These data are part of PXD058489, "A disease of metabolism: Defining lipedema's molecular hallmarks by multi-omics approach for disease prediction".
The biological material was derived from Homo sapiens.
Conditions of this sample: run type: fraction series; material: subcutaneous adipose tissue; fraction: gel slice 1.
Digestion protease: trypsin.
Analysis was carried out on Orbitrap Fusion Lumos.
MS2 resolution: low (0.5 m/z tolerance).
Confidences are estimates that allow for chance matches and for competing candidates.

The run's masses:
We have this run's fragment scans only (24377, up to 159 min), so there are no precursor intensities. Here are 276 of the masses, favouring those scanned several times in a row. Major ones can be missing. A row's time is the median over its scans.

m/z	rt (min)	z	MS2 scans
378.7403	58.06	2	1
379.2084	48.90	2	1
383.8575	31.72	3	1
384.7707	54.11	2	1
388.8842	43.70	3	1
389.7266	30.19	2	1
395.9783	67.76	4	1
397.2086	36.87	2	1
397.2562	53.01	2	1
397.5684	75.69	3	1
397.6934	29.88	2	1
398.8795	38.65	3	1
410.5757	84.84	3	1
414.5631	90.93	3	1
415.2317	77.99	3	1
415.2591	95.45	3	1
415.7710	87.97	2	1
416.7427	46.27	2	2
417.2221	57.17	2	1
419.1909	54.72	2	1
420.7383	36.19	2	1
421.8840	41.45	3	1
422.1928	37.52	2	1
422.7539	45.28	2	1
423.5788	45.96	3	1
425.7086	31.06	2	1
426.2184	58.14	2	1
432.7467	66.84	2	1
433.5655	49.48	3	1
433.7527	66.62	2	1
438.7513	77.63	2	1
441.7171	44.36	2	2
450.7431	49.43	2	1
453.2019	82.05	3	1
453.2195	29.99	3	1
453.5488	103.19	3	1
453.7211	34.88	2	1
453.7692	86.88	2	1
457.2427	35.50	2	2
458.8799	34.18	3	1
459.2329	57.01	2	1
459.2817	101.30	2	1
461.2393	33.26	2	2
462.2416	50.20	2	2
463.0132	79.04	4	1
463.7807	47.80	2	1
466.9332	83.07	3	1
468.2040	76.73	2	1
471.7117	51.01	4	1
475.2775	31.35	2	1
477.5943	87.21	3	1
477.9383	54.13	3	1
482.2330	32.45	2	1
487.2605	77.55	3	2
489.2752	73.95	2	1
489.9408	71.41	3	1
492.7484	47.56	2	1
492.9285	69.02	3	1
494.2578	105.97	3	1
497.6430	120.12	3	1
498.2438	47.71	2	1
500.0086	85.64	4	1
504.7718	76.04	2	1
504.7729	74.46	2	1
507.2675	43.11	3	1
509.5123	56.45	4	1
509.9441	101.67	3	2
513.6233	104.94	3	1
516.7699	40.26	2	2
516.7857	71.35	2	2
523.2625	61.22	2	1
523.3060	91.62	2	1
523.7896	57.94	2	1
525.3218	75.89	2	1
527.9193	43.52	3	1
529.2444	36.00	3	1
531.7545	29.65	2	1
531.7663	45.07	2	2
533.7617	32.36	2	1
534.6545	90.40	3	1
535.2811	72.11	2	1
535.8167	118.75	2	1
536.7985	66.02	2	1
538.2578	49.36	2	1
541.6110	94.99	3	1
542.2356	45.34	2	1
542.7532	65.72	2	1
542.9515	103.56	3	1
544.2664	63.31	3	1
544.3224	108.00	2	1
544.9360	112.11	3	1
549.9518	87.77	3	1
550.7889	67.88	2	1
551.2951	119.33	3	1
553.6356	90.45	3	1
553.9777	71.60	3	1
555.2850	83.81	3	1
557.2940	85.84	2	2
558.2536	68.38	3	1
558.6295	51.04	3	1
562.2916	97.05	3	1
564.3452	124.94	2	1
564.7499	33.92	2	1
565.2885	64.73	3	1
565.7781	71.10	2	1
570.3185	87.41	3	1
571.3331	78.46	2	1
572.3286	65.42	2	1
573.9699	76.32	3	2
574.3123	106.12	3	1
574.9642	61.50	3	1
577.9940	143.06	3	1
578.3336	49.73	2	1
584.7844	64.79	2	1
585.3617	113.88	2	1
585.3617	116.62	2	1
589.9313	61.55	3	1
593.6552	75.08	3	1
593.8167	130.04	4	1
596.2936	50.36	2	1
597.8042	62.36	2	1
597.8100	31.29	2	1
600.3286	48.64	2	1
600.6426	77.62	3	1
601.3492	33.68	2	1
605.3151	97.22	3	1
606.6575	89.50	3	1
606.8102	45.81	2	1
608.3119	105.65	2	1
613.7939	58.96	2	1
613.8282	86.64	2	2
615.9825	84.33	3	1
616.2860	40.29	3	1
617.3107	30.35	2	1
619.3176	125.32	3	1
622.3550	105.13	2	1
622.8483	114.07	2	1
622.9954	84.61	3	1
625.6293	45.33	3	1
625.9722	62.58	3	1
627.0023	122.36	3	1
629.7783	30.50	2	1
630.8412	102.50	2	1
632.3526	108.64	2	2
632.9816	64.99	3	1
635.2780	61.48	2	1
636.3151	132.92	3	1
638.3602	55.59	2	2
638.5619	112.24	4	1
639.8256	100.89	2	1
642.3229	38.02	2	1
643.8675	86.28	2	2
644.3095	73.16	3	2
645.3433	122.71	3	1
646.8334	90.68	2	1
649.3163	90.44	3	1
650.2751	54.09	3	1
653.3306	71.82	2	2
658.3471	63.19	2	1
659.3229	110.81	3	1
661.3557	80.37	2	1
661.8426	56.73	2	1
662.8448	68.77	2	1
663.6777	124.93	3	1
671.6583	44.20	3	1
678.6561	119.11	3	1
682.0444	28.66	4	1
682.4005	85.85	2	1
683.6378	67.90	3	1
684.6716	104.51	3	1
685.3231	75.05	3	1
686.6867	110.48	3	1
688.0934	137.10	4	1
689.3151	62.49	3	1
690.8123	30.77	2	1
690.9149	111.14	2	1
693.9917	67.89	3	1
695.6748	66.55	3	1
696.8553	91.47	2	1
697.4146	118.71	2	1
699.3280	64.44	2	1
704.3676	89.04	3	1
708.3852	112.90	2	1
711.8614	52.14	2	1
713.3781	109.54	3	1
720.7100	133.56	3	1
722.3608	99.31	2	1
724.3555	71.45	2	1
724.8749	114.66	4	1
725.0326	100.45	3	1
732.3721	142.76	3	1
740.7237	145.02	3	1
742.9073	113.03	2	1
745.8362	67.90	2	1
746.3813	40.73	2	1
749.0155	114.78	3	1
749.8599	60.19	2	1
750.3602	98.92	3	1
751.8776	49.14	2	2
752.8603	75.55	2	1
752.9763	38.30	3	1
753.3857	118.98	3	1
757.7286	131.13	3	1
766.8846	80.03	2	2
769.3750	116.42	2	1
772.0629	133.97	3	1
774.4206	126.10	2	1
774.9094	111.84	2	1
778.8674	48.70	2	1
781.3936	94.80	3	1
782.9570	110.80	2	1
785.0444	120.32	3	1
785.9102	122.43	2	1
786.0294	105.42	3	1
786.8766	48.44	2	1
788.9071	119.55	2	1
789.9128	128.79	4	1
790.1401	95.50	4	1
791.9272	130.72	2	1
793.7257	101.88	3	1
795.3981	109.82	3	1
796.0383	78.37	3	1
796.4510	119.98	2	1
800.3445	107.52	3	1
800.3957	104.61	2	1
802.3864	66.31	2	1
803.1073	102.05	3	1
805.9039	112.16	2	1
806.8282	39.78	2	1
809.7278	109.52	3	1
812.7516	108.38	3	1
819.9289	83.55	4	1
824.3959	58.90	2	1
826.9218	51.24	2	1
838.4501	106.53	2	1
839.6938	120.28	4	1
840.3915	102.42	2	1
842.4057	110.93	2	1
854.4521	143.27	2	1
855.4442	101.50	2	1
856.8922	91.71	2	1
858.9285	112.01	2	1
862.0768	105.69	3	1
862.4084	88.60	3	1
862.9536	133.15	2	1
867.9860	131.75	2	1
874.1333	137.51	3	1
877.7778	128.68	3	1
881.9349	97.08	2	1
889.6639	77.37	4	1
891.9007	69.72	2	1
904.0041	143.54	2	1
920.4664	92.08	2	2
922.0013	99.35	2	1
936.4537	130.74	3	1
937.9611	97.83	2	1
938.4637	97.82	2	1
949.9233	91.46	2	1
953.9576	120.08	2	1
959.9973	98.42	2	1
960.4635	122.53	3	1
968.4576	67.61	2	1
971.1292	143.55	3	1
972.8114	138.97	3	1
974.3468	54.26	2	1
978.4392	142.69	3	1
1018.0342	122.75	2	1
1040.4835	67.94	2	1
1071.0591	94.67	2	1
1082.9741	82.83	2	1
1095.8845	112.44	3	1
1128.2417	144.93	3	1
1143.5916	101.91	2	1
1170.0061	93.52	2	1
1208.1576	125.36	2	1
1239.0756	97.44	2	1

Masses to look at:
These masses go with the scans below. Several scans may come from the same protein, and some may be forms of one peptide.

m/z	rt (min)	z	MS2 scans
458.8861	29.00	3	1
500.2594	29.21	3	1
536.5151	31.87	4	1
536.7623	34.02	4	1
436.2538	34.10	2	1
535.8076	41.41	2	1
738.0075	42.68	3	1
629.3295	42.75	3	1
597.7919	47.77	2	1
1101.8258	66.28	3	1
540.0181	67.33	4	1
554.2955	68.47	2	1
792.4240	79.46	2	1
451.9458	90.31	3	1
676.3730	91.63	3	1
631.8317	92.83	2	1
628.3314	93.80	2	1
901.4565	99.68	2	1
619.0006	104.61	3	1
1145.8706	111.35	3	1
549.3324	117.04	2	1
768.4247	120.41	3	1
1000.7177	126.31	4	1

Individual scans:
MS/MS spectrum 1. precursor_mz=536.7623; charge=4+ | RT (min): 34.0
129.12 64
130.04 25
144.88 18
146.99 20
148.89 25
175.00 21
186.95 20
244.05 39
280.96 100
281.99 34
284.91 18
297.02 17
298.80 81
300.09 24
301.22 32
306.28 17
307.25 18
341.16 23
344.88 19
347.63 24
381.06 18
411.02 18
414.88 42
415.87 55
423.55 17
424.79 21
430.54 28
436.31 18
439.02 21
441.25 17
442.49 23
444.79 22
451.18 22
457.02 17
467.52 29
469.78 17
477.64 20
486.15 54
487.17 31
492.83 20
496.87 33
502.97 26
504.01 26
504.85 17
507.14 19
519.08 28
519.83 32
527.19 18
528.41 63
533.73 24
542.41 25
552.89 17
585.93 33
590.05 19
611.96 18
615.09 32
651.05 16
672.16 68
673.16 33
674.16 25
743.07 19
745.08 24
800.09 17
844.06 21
Top candidate: KDPSKN[Deamidated]QGGGLSSSGAGEGQGPK
Match probability: 75%
Not ruled out: KDPSKNQ[Deamidated]GGGLSSSGAGEGQGPK (confidence 20%)
The doubt is over which residue is modified.
Protein: Bifunctional glutamate/proline--tRNA ligase (EPRS1, P07814)
Peak assignments (best match): 672.16 y7 | 486.15 y5 | 244.05 y2 or b2 | 585.93 b12^2+ | 673.16 y7 M+1 | 615.09 y6 | 301.22 y3 | 542.41 b11^2+ | 341.16 b3 | 146.99 y1

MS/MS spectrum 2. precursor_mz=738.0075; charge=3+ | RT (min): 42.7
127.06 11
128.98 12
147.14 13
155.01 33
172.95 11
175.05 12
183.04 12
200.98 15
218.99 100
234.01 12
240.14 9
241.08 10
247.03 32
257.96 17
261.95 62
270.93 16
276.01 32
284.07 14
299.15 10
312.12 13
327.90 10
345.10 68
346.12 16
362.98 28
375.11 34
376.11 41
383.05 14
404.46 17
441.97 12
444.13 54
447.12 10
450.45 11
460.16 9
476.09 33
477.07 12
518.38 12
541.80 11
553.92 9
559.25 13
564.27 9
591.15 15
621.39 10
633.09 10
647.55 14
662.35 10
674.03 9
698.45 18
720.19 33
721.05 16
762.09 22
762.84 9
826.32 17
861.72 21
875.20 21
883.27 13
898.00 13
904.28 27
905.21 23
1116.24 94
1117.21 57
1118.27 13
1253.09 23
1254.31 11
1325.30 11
Top candidate: M[Oxidation]VEAAK[Carbamyl]GAAAHPDSEEQQQR
Match probability: 90%
Not ruled out: none
Protein: Talin-1 (TLN1, Q9Y490)
Peak assignments: 218.99 a2 | 1116.24 y9 | 345.10 b6^2+ | 1117.21 y9 M+1 | 376.11 b3 | 247.03 b2 | 904.28 y7 | 698.45 y12^2+ or b14^2+ | 559.25 y4 | 883.27 y16^2+ | 175.05 y1 | 447.12 b4

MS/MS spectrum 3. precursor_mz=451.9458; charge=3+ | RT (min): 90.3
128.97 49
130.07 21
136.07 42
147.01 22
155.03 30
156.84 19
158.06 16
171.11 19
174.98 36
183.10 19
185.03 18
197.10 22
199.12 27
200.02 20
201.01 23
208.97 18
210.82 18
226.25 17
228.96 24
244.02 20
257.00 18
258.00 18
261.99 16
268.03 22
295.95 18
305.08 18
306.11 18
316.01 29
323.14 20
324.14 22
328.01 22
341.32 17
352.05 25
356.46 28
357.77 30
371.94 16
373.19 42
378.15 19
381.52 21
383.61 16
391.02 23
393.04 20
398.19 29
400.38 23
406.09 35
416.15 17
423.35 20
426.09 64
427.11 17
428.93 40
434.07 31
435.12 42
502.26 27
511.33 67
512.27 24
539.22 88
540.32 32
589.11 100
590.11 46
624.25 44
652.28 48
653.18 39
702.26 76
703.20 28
Top candidate: RTPAILISEVVR
Match probability: 99%
Not ruled out: none
Protein: Huntingtin (HTT, P42858)
Peak assignments: 589.11 y5 | 539.22 b5 | 702.26 y6 | 426.09 b4 | 128.97 a1 | 652.28 b6 | 590.11 y5 M+1 | 373.19 y3 | 174.98 y1 | 540.32 b5 M+1 | 703.20 y6 M+1 | 502.26 y4 | 352.05 y6^2+ | 257.00 y2-NH3 | 427.11 b4 M+1

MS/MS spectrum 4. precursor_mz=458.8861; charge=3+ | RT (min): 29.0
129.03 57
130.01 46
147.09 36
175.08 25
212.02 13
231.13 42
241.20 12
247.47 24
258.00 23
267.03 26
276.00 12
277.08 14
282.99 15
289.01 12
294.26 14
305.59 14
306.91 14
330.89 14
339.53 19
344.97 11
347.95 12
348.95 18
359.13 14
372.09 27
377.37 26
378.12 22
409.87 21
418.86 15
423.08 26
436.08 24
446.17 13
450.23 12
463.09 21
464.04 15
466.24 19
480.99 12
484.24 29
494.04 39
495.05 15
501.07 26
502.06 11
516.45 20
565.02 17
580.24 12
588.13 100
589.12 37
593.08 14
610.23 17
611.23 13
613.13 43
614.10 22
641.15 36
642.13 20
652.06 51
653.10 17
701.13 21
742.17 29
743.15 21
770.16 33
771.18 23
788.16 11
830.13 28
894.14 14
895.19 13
Top candidate: NTKHEISEM[Oxidation]NR
Match probability: 98%
Not ruled out: none
Protein: Keratin, type II cytoskeletal 5 (KRT5, P13647) (or a close relative), a common contaminant
Peak assignments: 652.06 y5 | 175.08 y1 | 436.08 y3 | 463.09 b4-H2O | 516.45 y8^2+ | 653.10 y5 M+1 | 610.23 b5 | 565.02 y4 | 894.14 y7 | 305.59 b5^2+ | 241.20 b4^2+ | 289.01 y2 | 580.24 y9^2+

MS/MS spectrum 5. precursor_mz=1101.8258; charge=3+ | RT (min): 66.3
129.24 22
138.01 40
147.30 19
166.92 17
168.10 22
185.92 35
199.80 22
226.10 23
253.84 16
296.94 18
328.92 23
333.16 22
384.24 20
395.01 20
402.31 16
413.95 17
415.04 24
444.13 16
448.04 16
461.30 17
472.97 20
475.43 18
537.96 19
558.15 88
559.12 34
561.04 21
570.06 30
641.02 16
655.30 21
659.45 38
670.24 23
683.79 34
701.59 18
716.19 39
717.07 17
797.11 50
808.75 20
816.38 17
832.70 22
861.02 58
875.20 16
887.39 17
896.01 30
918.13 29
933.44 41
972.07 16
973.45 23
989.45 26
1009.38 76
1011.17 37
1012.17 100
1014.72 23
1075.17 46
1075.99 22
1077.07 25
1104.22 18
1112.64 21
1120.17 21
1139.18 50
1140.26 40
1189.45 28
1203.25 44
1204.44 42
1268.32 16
Top candidate: REESPM[Oxidation]DVDQPSPSAQDTQSIASDGTPQGEK
Match probability: 90%
Not ruled out: none
Protein: E3 ubiquitin-protein ligase HUWE1 (HUWE1, Q7Z6Z7)
Peak assignments: 558.15 y5 | 861.02 b7 | 1075.17 b9 | 1203.25 b10 | 1204.44 b10 M+1 | 716.19 y7 | 659.45 y13^2+ or y6 | 559.12 y5 M+1 | 918.13 y9 | 1189.45 y12 | 989.45 y10 | 415.04 b3 | 1075.99 b9 M+1 | 333.16 y3 | 461.30 y4 | 166.92 y3^2+ | 717.07 y7 M+1 | 444.13 y4-NH3

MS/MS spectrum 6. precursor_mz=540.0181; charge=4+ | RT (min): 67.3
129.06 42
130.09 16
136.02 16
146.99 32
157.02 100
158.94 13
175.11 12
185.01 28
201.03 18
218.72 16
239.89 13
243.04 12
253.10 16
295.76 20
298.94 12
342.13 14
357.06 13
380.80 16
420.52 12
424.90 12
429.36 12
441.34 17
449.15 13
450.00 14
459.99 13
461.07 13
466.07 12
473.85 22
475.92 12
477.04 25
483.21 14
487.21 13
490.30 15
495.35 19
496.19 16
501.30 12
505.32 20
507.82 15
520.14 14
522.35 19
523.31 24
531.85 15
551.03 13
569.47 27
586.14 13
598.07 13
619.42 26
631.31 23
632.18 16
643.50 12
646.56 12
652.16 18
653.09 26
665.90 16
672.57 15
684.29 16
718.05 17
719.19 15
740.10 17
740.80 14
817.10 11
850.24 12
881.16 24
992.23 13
Top candidate: AIQDHLLEVEQSKDQM[Oxidation]EK
Match probability: 99%
Not ruled out: none
Protein: Nucleoprotein TPR (TPR, P12270)
Peak assignments: 157.02 a2 | 129.06 y1-H2O | 146.99 y1 | 185.01 b2 | 619.42 y10^2+ | 881.16 y7 | 505.32 y8^2+ | 441.34 y7^2+ | 551.03 y4

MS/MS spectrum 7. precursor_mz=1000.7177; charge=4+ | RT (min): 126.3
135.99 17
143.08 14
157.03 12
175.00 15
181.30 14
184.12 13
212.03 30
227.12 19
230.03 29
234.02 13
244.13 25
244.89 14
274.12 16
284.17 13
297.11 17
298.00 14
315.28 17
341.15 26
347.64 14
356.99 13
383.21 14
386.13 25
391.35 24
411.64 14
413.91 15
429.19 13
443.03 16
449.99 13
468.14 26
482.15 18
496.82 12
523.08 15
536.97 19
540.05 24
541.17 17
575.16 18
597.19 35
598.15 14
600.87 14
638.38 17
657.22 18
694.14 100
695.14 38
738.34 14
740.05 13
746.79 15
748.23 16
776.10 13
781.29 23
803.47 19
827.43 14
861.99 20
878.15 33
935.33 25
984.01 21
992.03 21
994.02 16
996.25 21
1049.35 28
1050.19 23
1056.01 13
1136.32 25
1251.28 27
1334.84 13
Top candidate: NDINEAVALLTNERPGLDYGGYEPM[Oxidation]DSGGGPSPGPGGGPR
Match probability: 90%
Not ruled out: none
Protein: Ubiquitin carboxyl-terminal hydrolase 24 (USP24, Q9UPU5)
Peak assignments: 694.14 y8 | 695.14 y8 M+1 | 597.19 y7 | 878.15 y10 | 212.03 b2-H2O | 230.03 b2 | 1049.35 y13 | 1251.28 y15 | 468.14 y11^2+ | 935.33 y11 | 386.13 y4 | 1136.32 y14 | 540.05 y6 | 781.29 y9 | 1050.19 y13 M+1 | 996.25 precursor-H2O^4+ | 657.22 b6 | 135.99 imm(Y) | 748.23 y17^2+ | 443.03 y5 | 175.00 y1 | 523.08 y6-NH3 | 598.15 y7 M+1 | 347.64 y8^2+ | 496.82 y12^2+

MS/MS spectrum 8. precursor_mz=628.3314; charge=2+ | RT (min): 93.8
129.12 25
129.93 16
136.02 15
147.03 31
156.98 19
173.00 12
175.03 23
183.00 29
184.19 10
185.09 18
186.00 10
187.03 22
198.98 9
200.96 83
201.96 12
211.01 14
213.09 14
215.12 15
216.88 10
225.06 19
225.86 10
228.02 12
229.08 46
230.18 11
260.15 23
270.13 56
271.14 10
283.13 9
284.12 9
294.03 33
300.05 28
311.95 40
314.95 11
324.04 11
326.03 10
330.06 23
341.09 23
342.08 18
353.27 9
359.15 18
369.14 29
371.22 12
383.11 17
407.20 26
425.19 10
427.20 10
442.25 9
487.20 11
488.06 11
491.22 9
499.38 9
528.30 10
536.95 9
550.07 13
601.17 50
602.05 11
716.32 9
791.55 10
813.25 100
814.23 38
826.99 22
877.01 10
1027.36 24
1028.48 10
Top candidate: EVTIPDLEPSR
Match probability: 90%
Not ruled out: none
Protein: Tenascin-X (TNXB, P22105)
Peak assignments: 813.25 y7 | 200.96 a2 | 601.17 y5 | 229.08 b2 | 311.95 b3-H2O | 814.23 y7 M+1 | 407.20 y7^2+ | 1027.36 y9 | 330.06 b3 | 175.03 y1 | 341.09 y3-H2O | 156.98 y1-H2O | 359.15 y3 | 211.01 b2-H2O | 602.05 y5 M+1 | 488.06 y4 | 1028.48 y9 M+1 | 425.19 b4-H2O | 716.32 y6

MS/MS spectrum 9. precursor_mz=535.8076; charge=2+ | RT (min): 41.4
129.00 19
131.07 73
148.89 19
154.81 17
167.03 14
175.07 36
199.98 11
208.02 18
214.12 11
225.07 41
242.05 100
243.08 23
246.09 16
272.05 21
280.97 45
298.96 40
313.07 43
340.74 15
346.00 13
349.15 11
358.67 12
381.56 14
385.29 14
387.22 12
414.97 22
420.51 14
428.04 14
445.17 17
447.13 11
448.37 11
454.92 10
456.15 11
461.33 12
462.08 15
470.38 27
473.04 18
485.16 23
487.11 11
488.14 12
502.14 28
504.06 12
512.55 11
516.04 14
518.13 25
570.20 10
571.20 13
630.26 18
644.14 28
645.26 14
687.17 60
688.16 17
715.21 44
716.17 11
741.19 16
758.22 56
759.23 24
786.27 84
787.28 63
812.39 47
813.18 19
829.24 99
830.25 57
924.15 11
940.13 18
Top candidate: LQAAGNAVK[Carbamyl]R
Match probability: 90%
Not ruled out: none
Protein: Talin-1 (TLN1, Q9Y490) (or a close relative)
Peak assignments: 242.05 b2 | 829.24 y8 | 687.17 y6 | 830.25 y8 M+1 | 758.22 y7 | 313.07 b3 | 225.07 b2-NH3 | 175.07 y1 | 759.23 y7 M+1 | 630.26 y5 | 688.16 y6 M+1 | 445.17 y3 | 516.04 y4 | 346.00 y2 | 214.12 a2

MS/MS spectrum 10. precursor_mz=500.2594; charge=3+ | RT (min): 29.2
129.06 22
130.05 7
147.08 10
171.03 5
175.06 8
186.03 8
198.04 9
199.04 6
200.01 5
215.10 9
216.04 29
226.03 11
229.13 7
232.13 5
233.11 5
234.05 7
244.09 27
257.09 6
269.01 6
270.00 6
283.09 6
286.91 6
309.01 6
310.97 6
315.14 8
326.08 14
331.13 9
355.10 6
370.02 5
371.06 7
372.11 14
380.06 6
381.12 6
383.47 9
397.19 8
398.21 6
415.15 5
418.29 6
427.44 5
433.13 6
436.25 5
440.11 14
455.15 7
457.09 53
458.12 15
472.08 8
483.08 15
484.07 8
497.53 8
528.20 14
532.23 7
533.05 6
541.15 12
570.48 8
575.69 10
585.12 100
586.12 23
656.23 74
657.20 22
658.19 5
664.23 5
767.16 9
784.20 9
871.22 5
Top candidate: K[Carbamyl]HSSSSEKTLHSK
Match probability: 80%
Not ruled out: KHSSSSEK[Carbamyl]TLHSK (confidence 5%)
The doubt is over which residue is modified.
Protein: NK-tumor recognition protein (NKTR, P30414)
Peak assignments (best match): 585.12 y5 | 216.04 y2-H2O | 586.12 y5 M+1 | 129.06 y1-H2O | 483.08 b4 | 147.08 y1 | 186.03 y3^2+ | 234.05 y2 | 371.06 y3 | 309.01 b2 | 664.23 y12^2+

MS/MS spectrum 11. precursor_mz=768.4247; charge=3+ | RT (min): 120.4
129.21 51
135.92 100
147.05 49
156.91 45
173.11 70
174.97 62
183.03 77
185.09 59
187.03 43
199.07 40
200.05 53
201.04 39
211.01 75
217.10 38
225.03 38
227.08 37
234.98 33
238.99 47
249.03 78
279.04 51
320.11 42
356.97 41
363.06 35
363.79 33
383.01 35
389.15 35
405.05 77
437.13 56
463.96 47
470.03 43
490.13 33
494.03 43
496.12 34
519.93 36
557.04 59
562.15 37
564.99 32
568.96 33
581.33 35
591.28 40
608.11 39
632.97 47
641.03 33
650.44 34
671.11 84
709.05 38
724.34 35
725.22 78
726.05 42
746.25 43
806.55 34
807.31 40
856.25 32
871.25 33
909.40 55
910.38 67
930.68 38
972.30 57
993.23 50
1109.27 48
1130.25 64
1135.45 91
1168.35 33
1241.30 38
Top candidate: LSAEAEK[Carbamyl]VLALPEPSPAAPTLR
Match probability: 35%
Not ruled out: none
Protein: Plectin (PLEC, Q15149), if the peptide is right
Peak assignments: 1135.45 y11 | 725.22 y7 | 183.03 b2-H2O | 174.97 y1 | 909.40 y9 | 746.25 b14^2+ | 726.05 y7 M+1 | 389.15 y3 | 871.25 b8

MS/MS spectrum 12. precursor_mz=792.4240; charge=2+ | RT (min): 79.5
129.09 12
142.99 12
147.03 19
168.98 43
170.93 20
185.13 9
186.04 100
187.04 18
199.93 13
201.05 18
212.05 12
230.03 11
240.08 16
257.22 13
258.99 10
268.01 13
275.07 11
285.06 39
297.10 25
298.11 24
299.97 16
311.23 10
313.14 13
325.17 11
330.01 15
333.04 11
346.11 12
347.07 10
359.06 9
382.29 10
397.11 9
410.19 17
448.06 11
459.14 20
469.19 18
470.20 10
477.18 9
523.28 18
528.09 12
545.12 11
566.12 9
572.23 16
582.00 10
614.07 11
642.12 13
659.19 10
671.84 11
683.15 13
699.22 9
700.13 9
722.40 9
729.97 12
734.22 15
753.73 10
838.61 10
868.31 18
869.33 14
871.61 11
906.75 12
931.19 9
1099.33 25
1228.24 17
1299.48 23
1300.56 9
Top candidate: GQVAESGSPAQLLAQK
Match probability: 99%
Not ruled out: none
Protein: ATP-binding cassette sub-family C member 6 (ABCC6, O95255)
Peak assignments: 186.04 b2 | 168.98 b2-NH3 | 285.06 b3 | 1099.33 y11 | 1299.48 y13 | 459.14 y4 | 147.03 y1 | 868.31 y8 | 572.23 y5 or b6 | 257.22 a3 or y2-H2O | 268.01 b3-NH3 | 346.11 y3 | 275.07 y2 | 699.22 b8-NH3 | 1300.56 y13 M+1

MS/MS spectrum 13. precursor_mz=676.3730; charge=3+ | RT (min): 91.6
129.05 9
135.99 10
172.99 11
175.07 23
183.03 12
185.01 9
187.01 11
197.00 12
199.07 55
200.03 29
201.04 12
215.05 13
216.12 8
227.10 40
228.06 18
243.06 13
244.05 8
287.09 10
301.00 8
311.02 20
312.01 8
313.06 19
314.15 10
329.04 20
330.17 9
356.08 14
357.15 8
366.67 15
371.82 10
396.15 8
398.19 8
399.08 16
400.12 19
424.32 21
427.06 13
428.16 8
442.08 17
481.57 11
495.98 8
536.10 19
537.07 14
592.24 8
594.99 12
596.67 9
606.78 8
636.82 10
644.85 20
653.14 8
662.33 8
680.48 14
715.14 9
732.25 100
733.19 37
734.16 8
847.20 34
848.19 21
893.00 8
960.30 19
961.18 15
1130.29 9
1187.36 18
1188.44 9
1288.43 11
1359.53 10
Top candidate: LLEAQIATGGIIDPVHSHR
Match probability: 99%
Not ruled out: none
Protein: Plectin (PLEC, Q15149) (or a close relative)
Peak assignments: 732.25 y6 | 199.07 a2 | 227.10 b2 | 733.19 y6 M+1 | 847.20 y7 | 175.07 y1 | 424.32 y7^2+ or y12-H2O^3+ | 848.19 y7 M+1 | 644.85 y12^2+ | 536.10 y4 | 960.30 y8 | 1187.36 y11 | 399.08 y3 | 366.67 y6^2+ | 961.18 y8 M+1 | 356.08 b3 | 680.48 y13^2+ | 427.06 b4 | 1288.43 y12 | 1359.53 y13 | 715.14 y6-NH3 | 1130.29 y10 | 1188.44 y11 M+1

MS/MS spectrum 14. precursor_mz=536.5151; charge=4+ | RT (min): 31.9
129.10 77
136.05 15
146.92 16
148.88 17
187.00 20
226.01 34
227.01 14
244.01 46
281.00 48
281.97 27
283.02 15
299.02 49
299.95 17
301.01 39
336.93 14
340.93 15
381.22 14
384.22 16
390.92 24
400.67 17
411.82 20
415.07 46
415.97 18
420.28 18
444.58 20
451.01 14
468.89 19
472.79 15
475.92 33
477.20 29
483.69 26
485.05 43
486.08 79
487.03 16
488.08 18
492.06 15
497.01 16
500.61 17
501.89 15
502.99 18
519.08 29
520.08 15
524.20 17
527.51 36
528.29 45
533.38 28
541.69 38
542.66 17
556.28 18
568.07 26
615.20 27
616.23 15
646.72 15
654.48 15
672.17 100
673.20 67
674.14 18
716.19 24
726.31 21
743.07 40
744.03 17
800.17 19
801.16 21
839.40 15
Top candidate: KDPSKNQGGGLSSSGAGEGQGPK
Match probability: 99%
Not ruled out: none
Protein: Bifunctional glutamate/proline--tRNA ligase (EPRS1, P07814)
Peak assignments: 672.17 y7 | 486.08 y5 | 244.01 y2 or b2 | 485.05 b10^2+ | 743.07 y8 | 301.01 y3 | 541.69 b11^2+ | 226.01 y2-H2O or b2-H2O | 615.20 y6 | 800.17 y9 | 488.08 y11^2+ | 744.03 y8 M+1 | 400.67 y9^2+ | 487.03 y5 M+1 | 146.92 y1

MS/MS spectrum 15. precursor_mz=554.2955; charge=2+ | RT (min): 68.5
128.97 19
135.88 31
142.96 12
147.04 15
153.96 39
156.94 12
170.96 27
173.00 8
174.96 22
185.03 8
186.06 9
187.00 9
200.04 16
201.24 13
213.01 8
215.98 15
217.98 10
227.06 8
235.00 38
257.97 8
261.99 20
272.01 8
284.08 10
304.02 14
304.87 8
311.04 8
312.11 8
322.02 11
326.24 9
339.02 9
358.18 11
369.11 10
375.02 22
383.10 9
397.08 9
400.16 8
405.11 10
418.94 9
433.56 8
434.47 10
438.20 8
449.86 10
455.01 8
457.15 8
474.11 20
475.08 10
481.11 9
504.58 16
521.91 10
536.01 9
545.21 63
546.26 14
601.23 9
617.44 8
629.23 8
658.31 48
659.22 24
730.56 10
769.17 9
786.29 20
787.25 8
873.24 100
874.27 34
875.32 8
Top candidate: SM[Oxidation]SQLAVLSR
Match probability: 99%
Not ruled out: none
Protein: Ubiquitin carboxyl-terminal hydrolase 47 (USP47, Q96K76)
Peak assignments: 873.24 y8 | 658.31 y6 | 235.00 b2 | 874.27 y8 M+1 | 659.22 y6 M+1 | 174.96 y1 | 375.02 y3 | 474.11 y4 | 786.29 y7 | 261.99 y2 | 304.02 b3-H2O | 156.94 y1-H2O | 322.02 b3 | 457.15 y4-NH3 | 787.25 y7 M+1

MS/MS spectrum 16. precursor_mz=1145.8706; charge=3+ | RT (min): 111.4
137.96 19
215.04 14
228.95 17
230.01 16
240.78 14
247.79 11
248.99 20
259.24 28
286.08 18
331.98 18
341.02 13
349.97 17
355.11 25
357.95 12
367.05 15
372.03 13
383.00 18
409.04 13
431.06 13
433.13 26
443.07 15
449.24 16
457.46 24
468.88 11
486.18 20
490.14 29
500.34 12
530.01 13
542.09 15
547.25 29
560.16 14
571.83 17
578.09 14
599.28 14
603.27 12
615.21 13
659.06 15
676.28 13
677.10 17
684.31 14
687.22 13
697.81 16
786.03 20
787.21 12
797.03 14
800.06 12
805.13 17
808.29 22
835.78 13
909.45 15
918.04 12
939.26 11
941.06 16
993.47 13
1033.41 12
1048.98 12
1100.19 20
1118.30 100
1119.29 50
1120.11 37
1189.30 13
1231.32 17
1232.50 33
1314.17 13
Top candidate: TM[Oxidation]TVEVEGSTVNDQQLEEVVLPSEEEGGGAGTK
Match probability: 90%
Not ruled out: none
Protein: A-kinase anchor protein 12 (AKAP12, Q02952)
Peak assignments: 1118.30 y12 | 1119.29 y12 M+1 | 490.14 y6 | 547.25 y7 | 433.13 y5 | 248.99 b2 | 331.98 b3-H2O | 677.10 b6 | 349.97 b3 | 805.13 y9 | 1231.32 y13 | 449.24 b4 | 659.06 b6-H2O or y8-NH3 | 578.09 b5 | 560.16 b5-H2O or y12^2+ | 431.06 b4-H2O | 530.01 y7-NH3 | 676.28 y8 | 939.26 b17^2+

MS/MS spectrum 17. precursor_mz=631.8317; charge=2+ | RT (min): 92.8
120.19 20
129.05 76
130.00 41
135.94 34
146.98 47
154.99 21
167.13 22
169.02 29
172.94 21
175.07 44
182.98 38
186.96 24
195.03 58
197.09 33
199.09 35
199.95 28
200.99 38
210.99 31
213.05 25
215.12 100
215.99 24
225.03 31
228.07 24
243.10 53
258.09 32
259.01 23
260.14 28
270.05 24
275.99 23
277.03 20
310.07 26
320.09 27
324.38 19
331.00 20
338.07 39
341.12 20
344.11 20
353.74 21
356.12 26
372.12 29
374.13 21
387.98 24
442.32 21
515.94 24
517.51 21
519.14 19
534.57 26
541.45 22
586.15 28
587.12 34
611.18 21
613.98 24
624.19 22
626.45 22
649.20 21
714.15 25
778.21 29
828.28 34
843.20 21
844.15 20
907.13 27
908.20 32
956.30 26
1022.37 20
Top candidate: ELLEEM[Oxidation]EILK
Match probability: 99%
Not ruled out: none
Protein: Serine/threonine-protein kinase MRCK beta (CDC42BPB, Q9Y5S2)
Peak assignments: 215.12 a2 | 129.05 y1-H2O | 243.10 b2 | 146.98 y1 | 338.07 b3-H2O | 225.03 b2-H2O | 778.21 y6 | 260.14 y2 | 356.12 b3 | 649.20 y5

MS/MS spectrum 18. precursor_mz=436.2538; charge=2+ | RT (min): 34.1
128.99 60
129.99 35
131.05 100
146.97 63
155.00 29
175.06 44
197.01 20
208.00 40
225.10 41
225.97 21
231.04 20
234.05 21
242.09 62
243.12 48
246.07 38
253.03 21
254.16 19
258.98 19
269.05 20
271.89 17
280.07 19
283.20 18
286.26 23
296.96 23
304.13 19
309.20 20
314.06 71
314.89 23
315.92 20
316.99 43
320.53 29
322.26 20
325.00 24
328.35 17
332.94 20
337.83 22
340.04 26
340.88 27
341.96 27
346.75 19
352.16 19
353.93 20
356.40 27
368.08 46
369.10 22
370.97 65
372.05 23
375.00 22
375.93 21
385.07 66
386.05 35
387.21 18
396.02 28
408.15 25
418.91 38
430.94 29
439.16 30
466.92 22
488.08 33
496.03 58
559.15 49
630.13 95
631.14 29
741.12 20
Against scan 9, the neutral mass is about 199.11 Da lighter. The peaks in common include scan 9's b2. Moved by the same mass: scan 9's y2 to 146.97 (y1 here), y3 to 246.07 (y2 here), y4 to 316.99 (y3 here), y5 to 430.94 (y4 here), y6 to 488.08 (y5 here).
Top candidate: LQAAGNAVK
Match probability: 99%
Not ruled out: none
Protein: Talin-1 (TLN1, Q9Y490) (or a close relative)
Peak assignments: 630.13 y7 | 146.97 y1 | 242.09 b2 | 128.99 y1-H2O | 559.15 y6 | 316.99 y3 | 246.07 y2 | 488.08 y5 | 430.94 y4 | 631.14 y7 M+1 | 280.07 y6^2+

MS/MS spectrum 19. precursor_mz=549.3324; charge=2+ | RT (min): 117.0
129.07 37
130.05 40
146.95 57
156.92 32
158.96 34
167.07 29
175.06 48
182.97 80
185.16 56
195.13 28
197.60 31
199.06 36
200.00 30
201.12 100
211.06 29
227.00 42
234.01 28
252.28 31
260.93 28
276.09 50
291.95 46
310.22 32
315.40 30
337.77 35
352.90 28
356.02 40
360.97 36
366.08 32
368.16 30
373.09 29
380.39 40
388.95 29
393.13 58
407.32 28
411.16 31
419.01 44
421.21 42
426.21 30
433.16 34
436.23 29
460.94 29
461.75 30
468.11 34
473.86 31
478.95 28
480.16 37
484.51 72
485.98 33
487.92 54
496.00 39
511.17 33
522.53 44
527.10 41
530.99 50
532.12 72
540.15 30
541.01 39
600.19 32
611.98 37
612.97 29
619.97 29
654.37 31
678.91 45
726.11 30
Top candidate: ELLKQPLEK
Match probability: 98%
Not ruled out: none
Protein: NACHT, LRR and PYD domains-containing protein 9 (NLRP9, Q7RTR0)
Peak assignments: 146.95 y1 | 276.09 y2 | 356.02 b3 | 485.98 y4 | 540.15 precursor-H2O^2+ | 388.95 y3

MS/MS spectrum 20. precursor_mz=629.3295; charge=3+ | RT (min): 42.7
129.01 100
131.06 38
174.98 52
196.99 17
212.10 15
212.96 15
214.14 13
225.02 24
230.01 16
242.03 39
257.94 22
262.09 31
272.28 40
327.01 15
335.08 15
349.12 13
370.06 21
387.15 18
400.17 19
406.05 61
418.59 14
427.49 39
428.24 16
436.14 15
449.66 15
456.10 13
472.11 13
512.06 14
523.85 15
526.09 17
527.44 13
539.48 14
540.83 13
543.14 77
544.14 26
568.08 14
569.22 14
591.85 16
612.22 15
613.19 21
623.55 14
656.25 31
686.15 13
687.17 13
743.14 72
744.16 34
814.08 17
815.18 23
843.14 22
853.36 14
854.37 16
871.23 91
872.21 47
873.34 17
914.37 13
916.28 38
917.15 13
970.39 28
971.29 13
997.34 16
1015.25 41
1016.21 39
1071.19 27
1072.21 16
Top candidate: KLQESTQTVQSLHGSSR
Match probability: 99%
Not ruled out: none
Protein: Serine/threonine-protein kinase MRCK beta (CDC42BPB, Q9Y5S2)
Peak assignments: 871.23 y8 | 543.14 y5 | 743.14 y7 | 406.05 y4 | 174.98 y1 | 872.21 y8 M+1 | 1015.25 b9 | 242.03 b2 | 916.28 b8 | 744.16 y7 M+1 | 656.25 y6 | 262.09 y2 | 970.39 y9 | 544.14 y5 M+1 | 225.02 b2-NH3 | 815.18 b7 | 370.06 b3 | 526.09 y5-NH3 | 997.34 b9-H2O | 436.14 y8^2+ | 449.66 b8-H2O^2+ | 568.08 b5-H2O | 971.29 y9 M+1 | 349.12 y3 | 687.17 b6 | 917.15 b8 M+1

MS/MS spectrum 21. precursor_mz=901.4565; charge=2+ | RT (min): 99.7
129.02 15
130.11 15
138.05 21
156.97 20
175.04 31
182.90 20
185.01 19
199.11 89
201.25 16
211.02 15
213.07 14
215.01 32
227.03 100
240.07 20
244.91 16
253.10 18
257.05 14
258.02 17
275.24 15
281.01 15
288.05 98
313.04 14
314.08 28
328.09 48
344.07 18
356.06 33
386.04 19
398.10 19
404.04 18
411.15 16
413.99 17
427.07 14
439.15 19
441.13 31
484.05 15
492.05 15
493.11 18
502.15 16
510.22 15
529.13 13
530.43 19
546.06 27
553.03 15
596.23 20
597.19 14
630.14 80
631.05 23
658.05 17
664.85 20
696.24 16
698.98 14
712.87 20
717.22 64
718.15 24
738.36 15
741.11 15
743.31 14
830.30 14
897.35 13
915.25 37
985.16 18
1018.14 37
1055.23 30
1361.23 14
Top candidate: LLVDVDESTLSPEEQK
Match probability: 99%
Not ruled out: none
Protein: Splicing factor 3B subunit 1 (SF3B1, O75533)
Peak assignments: 227.03 b2 | 199.11 a2 | 630.14 y5 | 717.22 y6 | 441.13 b4 | 718.15 y6 M+1 | 631.05 y5 M+1 | 386.04 y3-H2O | 404.04 y3 | 258.02 y2-NH3 | 129.02 y1-H2O | 257.05 y2-H2O | 830.30 y7

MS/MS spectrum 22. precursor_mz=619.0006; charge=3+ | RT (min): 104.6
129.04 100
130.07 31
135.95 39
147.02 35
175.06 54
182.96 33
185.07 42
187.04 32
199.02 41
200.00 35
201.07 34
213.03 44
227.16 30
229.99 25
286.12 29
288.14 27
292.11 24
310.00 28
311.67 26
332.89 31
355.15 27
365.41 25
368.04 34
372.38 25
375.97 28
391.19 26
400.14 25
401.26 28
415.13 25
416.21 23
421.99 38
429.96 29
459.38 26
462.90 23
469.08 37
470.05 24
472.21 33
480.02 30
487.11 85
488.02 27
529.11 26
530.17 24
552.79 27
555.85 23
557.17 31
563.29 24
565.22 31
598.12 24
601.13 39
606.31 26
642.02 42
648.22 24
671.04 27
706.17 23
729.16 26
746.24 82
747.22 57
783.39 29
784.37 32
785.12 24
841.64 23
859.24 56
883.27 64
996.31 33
Top candidate: YKEEYAVLISEAQAIK
Match probability: 90%
Not ruled out: none
Protein: Cytoplasmic dynein 1 heavy chain 1 (DYNC1H1, Q14204)
Peak assignments: 487.11 y9^2+ | 746.24 y7 | 883.27 b7 | 859.24 y8 | 135.95 imm(Y) | 147.02 y1 | 996.31 b8 | 229.99 y4^2+ | 530.17 y5 | 292.11 b2

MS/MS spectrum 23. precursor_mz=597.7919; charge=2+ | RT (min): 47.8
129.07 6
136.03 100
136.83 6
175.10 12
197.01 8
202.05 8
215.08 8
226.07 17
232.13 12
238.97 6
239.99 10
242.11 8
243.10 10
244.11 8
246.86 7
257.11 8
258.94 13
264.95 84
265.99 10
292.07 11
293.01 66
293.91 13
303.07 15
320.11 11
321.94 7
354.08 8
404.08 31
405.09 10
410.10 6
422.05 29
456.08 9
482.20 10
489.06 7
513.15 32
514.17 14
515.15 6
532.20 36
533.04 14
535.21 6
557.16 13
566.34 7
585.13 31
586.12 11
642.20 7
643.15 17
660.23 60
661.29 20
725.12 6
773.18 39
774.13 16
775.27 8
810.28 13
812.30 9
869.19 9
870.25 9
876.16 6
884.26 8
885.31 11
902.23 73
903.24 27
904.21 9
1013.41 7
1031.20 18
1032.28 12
Top candidate: YEELQQTAGR
Match probability: 99%
Not ruled out: none
Protein: Keratin, type II cytoskeletal 5 (KRT5, P13647) (or a close relative), a common contaminant
Peak assignments: 264.95 a2 | 902.23 y8 | 293.01 b2 | 660.23 y6 | 773.18 y7 | 532.20 y5 | 404.08 y4 | 422.05 b3 | 903.24 y8 M+1 | 661.29 y6 M+1 | 774.13 y7 M+1 | 303.07 y3 | 533.04 y5 M+1 | 175.10 y1 | 232.13 y2 | 885.31 y8-NH3 | 405.09 y4 M+1 | 215.08 y2-NH3 | 642.20 y6-H2O | 1013.41 y9-H2O | 535.21 b4

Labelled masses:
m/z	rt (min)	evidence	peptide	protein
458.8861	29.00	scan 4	NTKHEISEM[Oxidation]NR	KRT5 (or a close relative), a contaminant
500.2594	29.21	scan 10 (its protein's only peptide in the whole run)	K[Carbamyl]HSSSSEKTLHSK (site uncertain)	NKTR (rests on one peptide)
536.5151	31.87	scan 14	KDPSKNQGGGLSSSGAGEGQGPK	EPRS1
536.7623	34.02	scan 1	KDPSKN[Deamidated]QGGGLSSSGAGEGQGPK (site uncertain)	EPRS1
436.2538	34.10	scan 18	LQAAGNAVK	TLN1 (or a close relative)
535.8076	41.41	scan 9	LQAAGNAVK[Carbamyl]R	TLN1 (or a close relative)
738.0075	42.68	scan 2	M[Oxidation]VEAAK[Carbamyl]GAAAHPDSEEQQQR	TLN1
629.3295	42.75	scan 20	KLQESTQTVQSLHGSSR	CDC42BPB
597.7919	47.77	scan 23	YEELQQTAGR	KRT5 (or a close relative), a contaminant
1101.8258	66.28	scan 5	REESPM[Oxidation]DVDQPSPSAQDTQSIASDGTPQGEK	HUWE1
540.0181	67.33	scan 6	AIQDHLLEVEQSKDQM[Oxidation]EK	TPR
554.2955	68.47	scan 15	SM[Oxidation]SQLAVLSR	USP47
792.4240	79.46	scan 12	GQVAESGSPAQLLAQK	ABCC6
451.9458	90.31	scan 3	RTPAILISEVVR	HTT
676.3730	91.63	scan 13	LLEAQIATGGIIDPVHSHR	PLEC (or a close relative)
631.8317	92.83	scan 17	ELLEEM[Oxidation]EILK	CDC42BPB
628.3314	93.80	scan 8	EVTIPDLEPSR	TNXB
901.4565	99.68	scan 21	LLVDVDESTLSPEEQK	SF3B1
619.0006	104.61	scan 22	YKEEYAVLISEAQAIK	DYNC1H1
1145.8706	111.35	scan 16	TM[Oxidation]TVEVEGSTVNDQQLEEVVLPSEEEGGGAGTK	AKAP12
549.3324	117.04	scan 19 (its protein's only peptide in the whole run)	ELLKQPLEK	NLRP9 (rests on one peptide)
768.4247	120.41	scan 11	LSAEAEK[Carbamyl]VLALPEPSPAAPTLR (only a guess)	PLEC, if the peptide is right
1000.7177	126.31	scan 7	NDINEAVALLTNERPGLDYGGYEPM[Oxidation]DSGGGPSPGPGGGPR	USP24

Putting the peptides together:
- Scans 2, 9 and 18: 3 peptides of Talin-1 (TLN1, Q9Y490). These scans cover residues 870-889 and 2456-2465 of its 2541 residues. 2 of the peptides could also come from a close relative.
- Scans 4 and 23: 2 peptides of Keratin, type II cytoskeletal 5 (KRT5, P13647), a common contaminant. These scans cover residues 365-374 and 381-391 of its 590 residues.
- Scans 17 and 20: 2 peptides of Serine/threonine-protein kinase MRCK beta (CDC42BPB, Q9Y5S2). These scans cover residues 460-476 and 920-929 of its 1711 residues.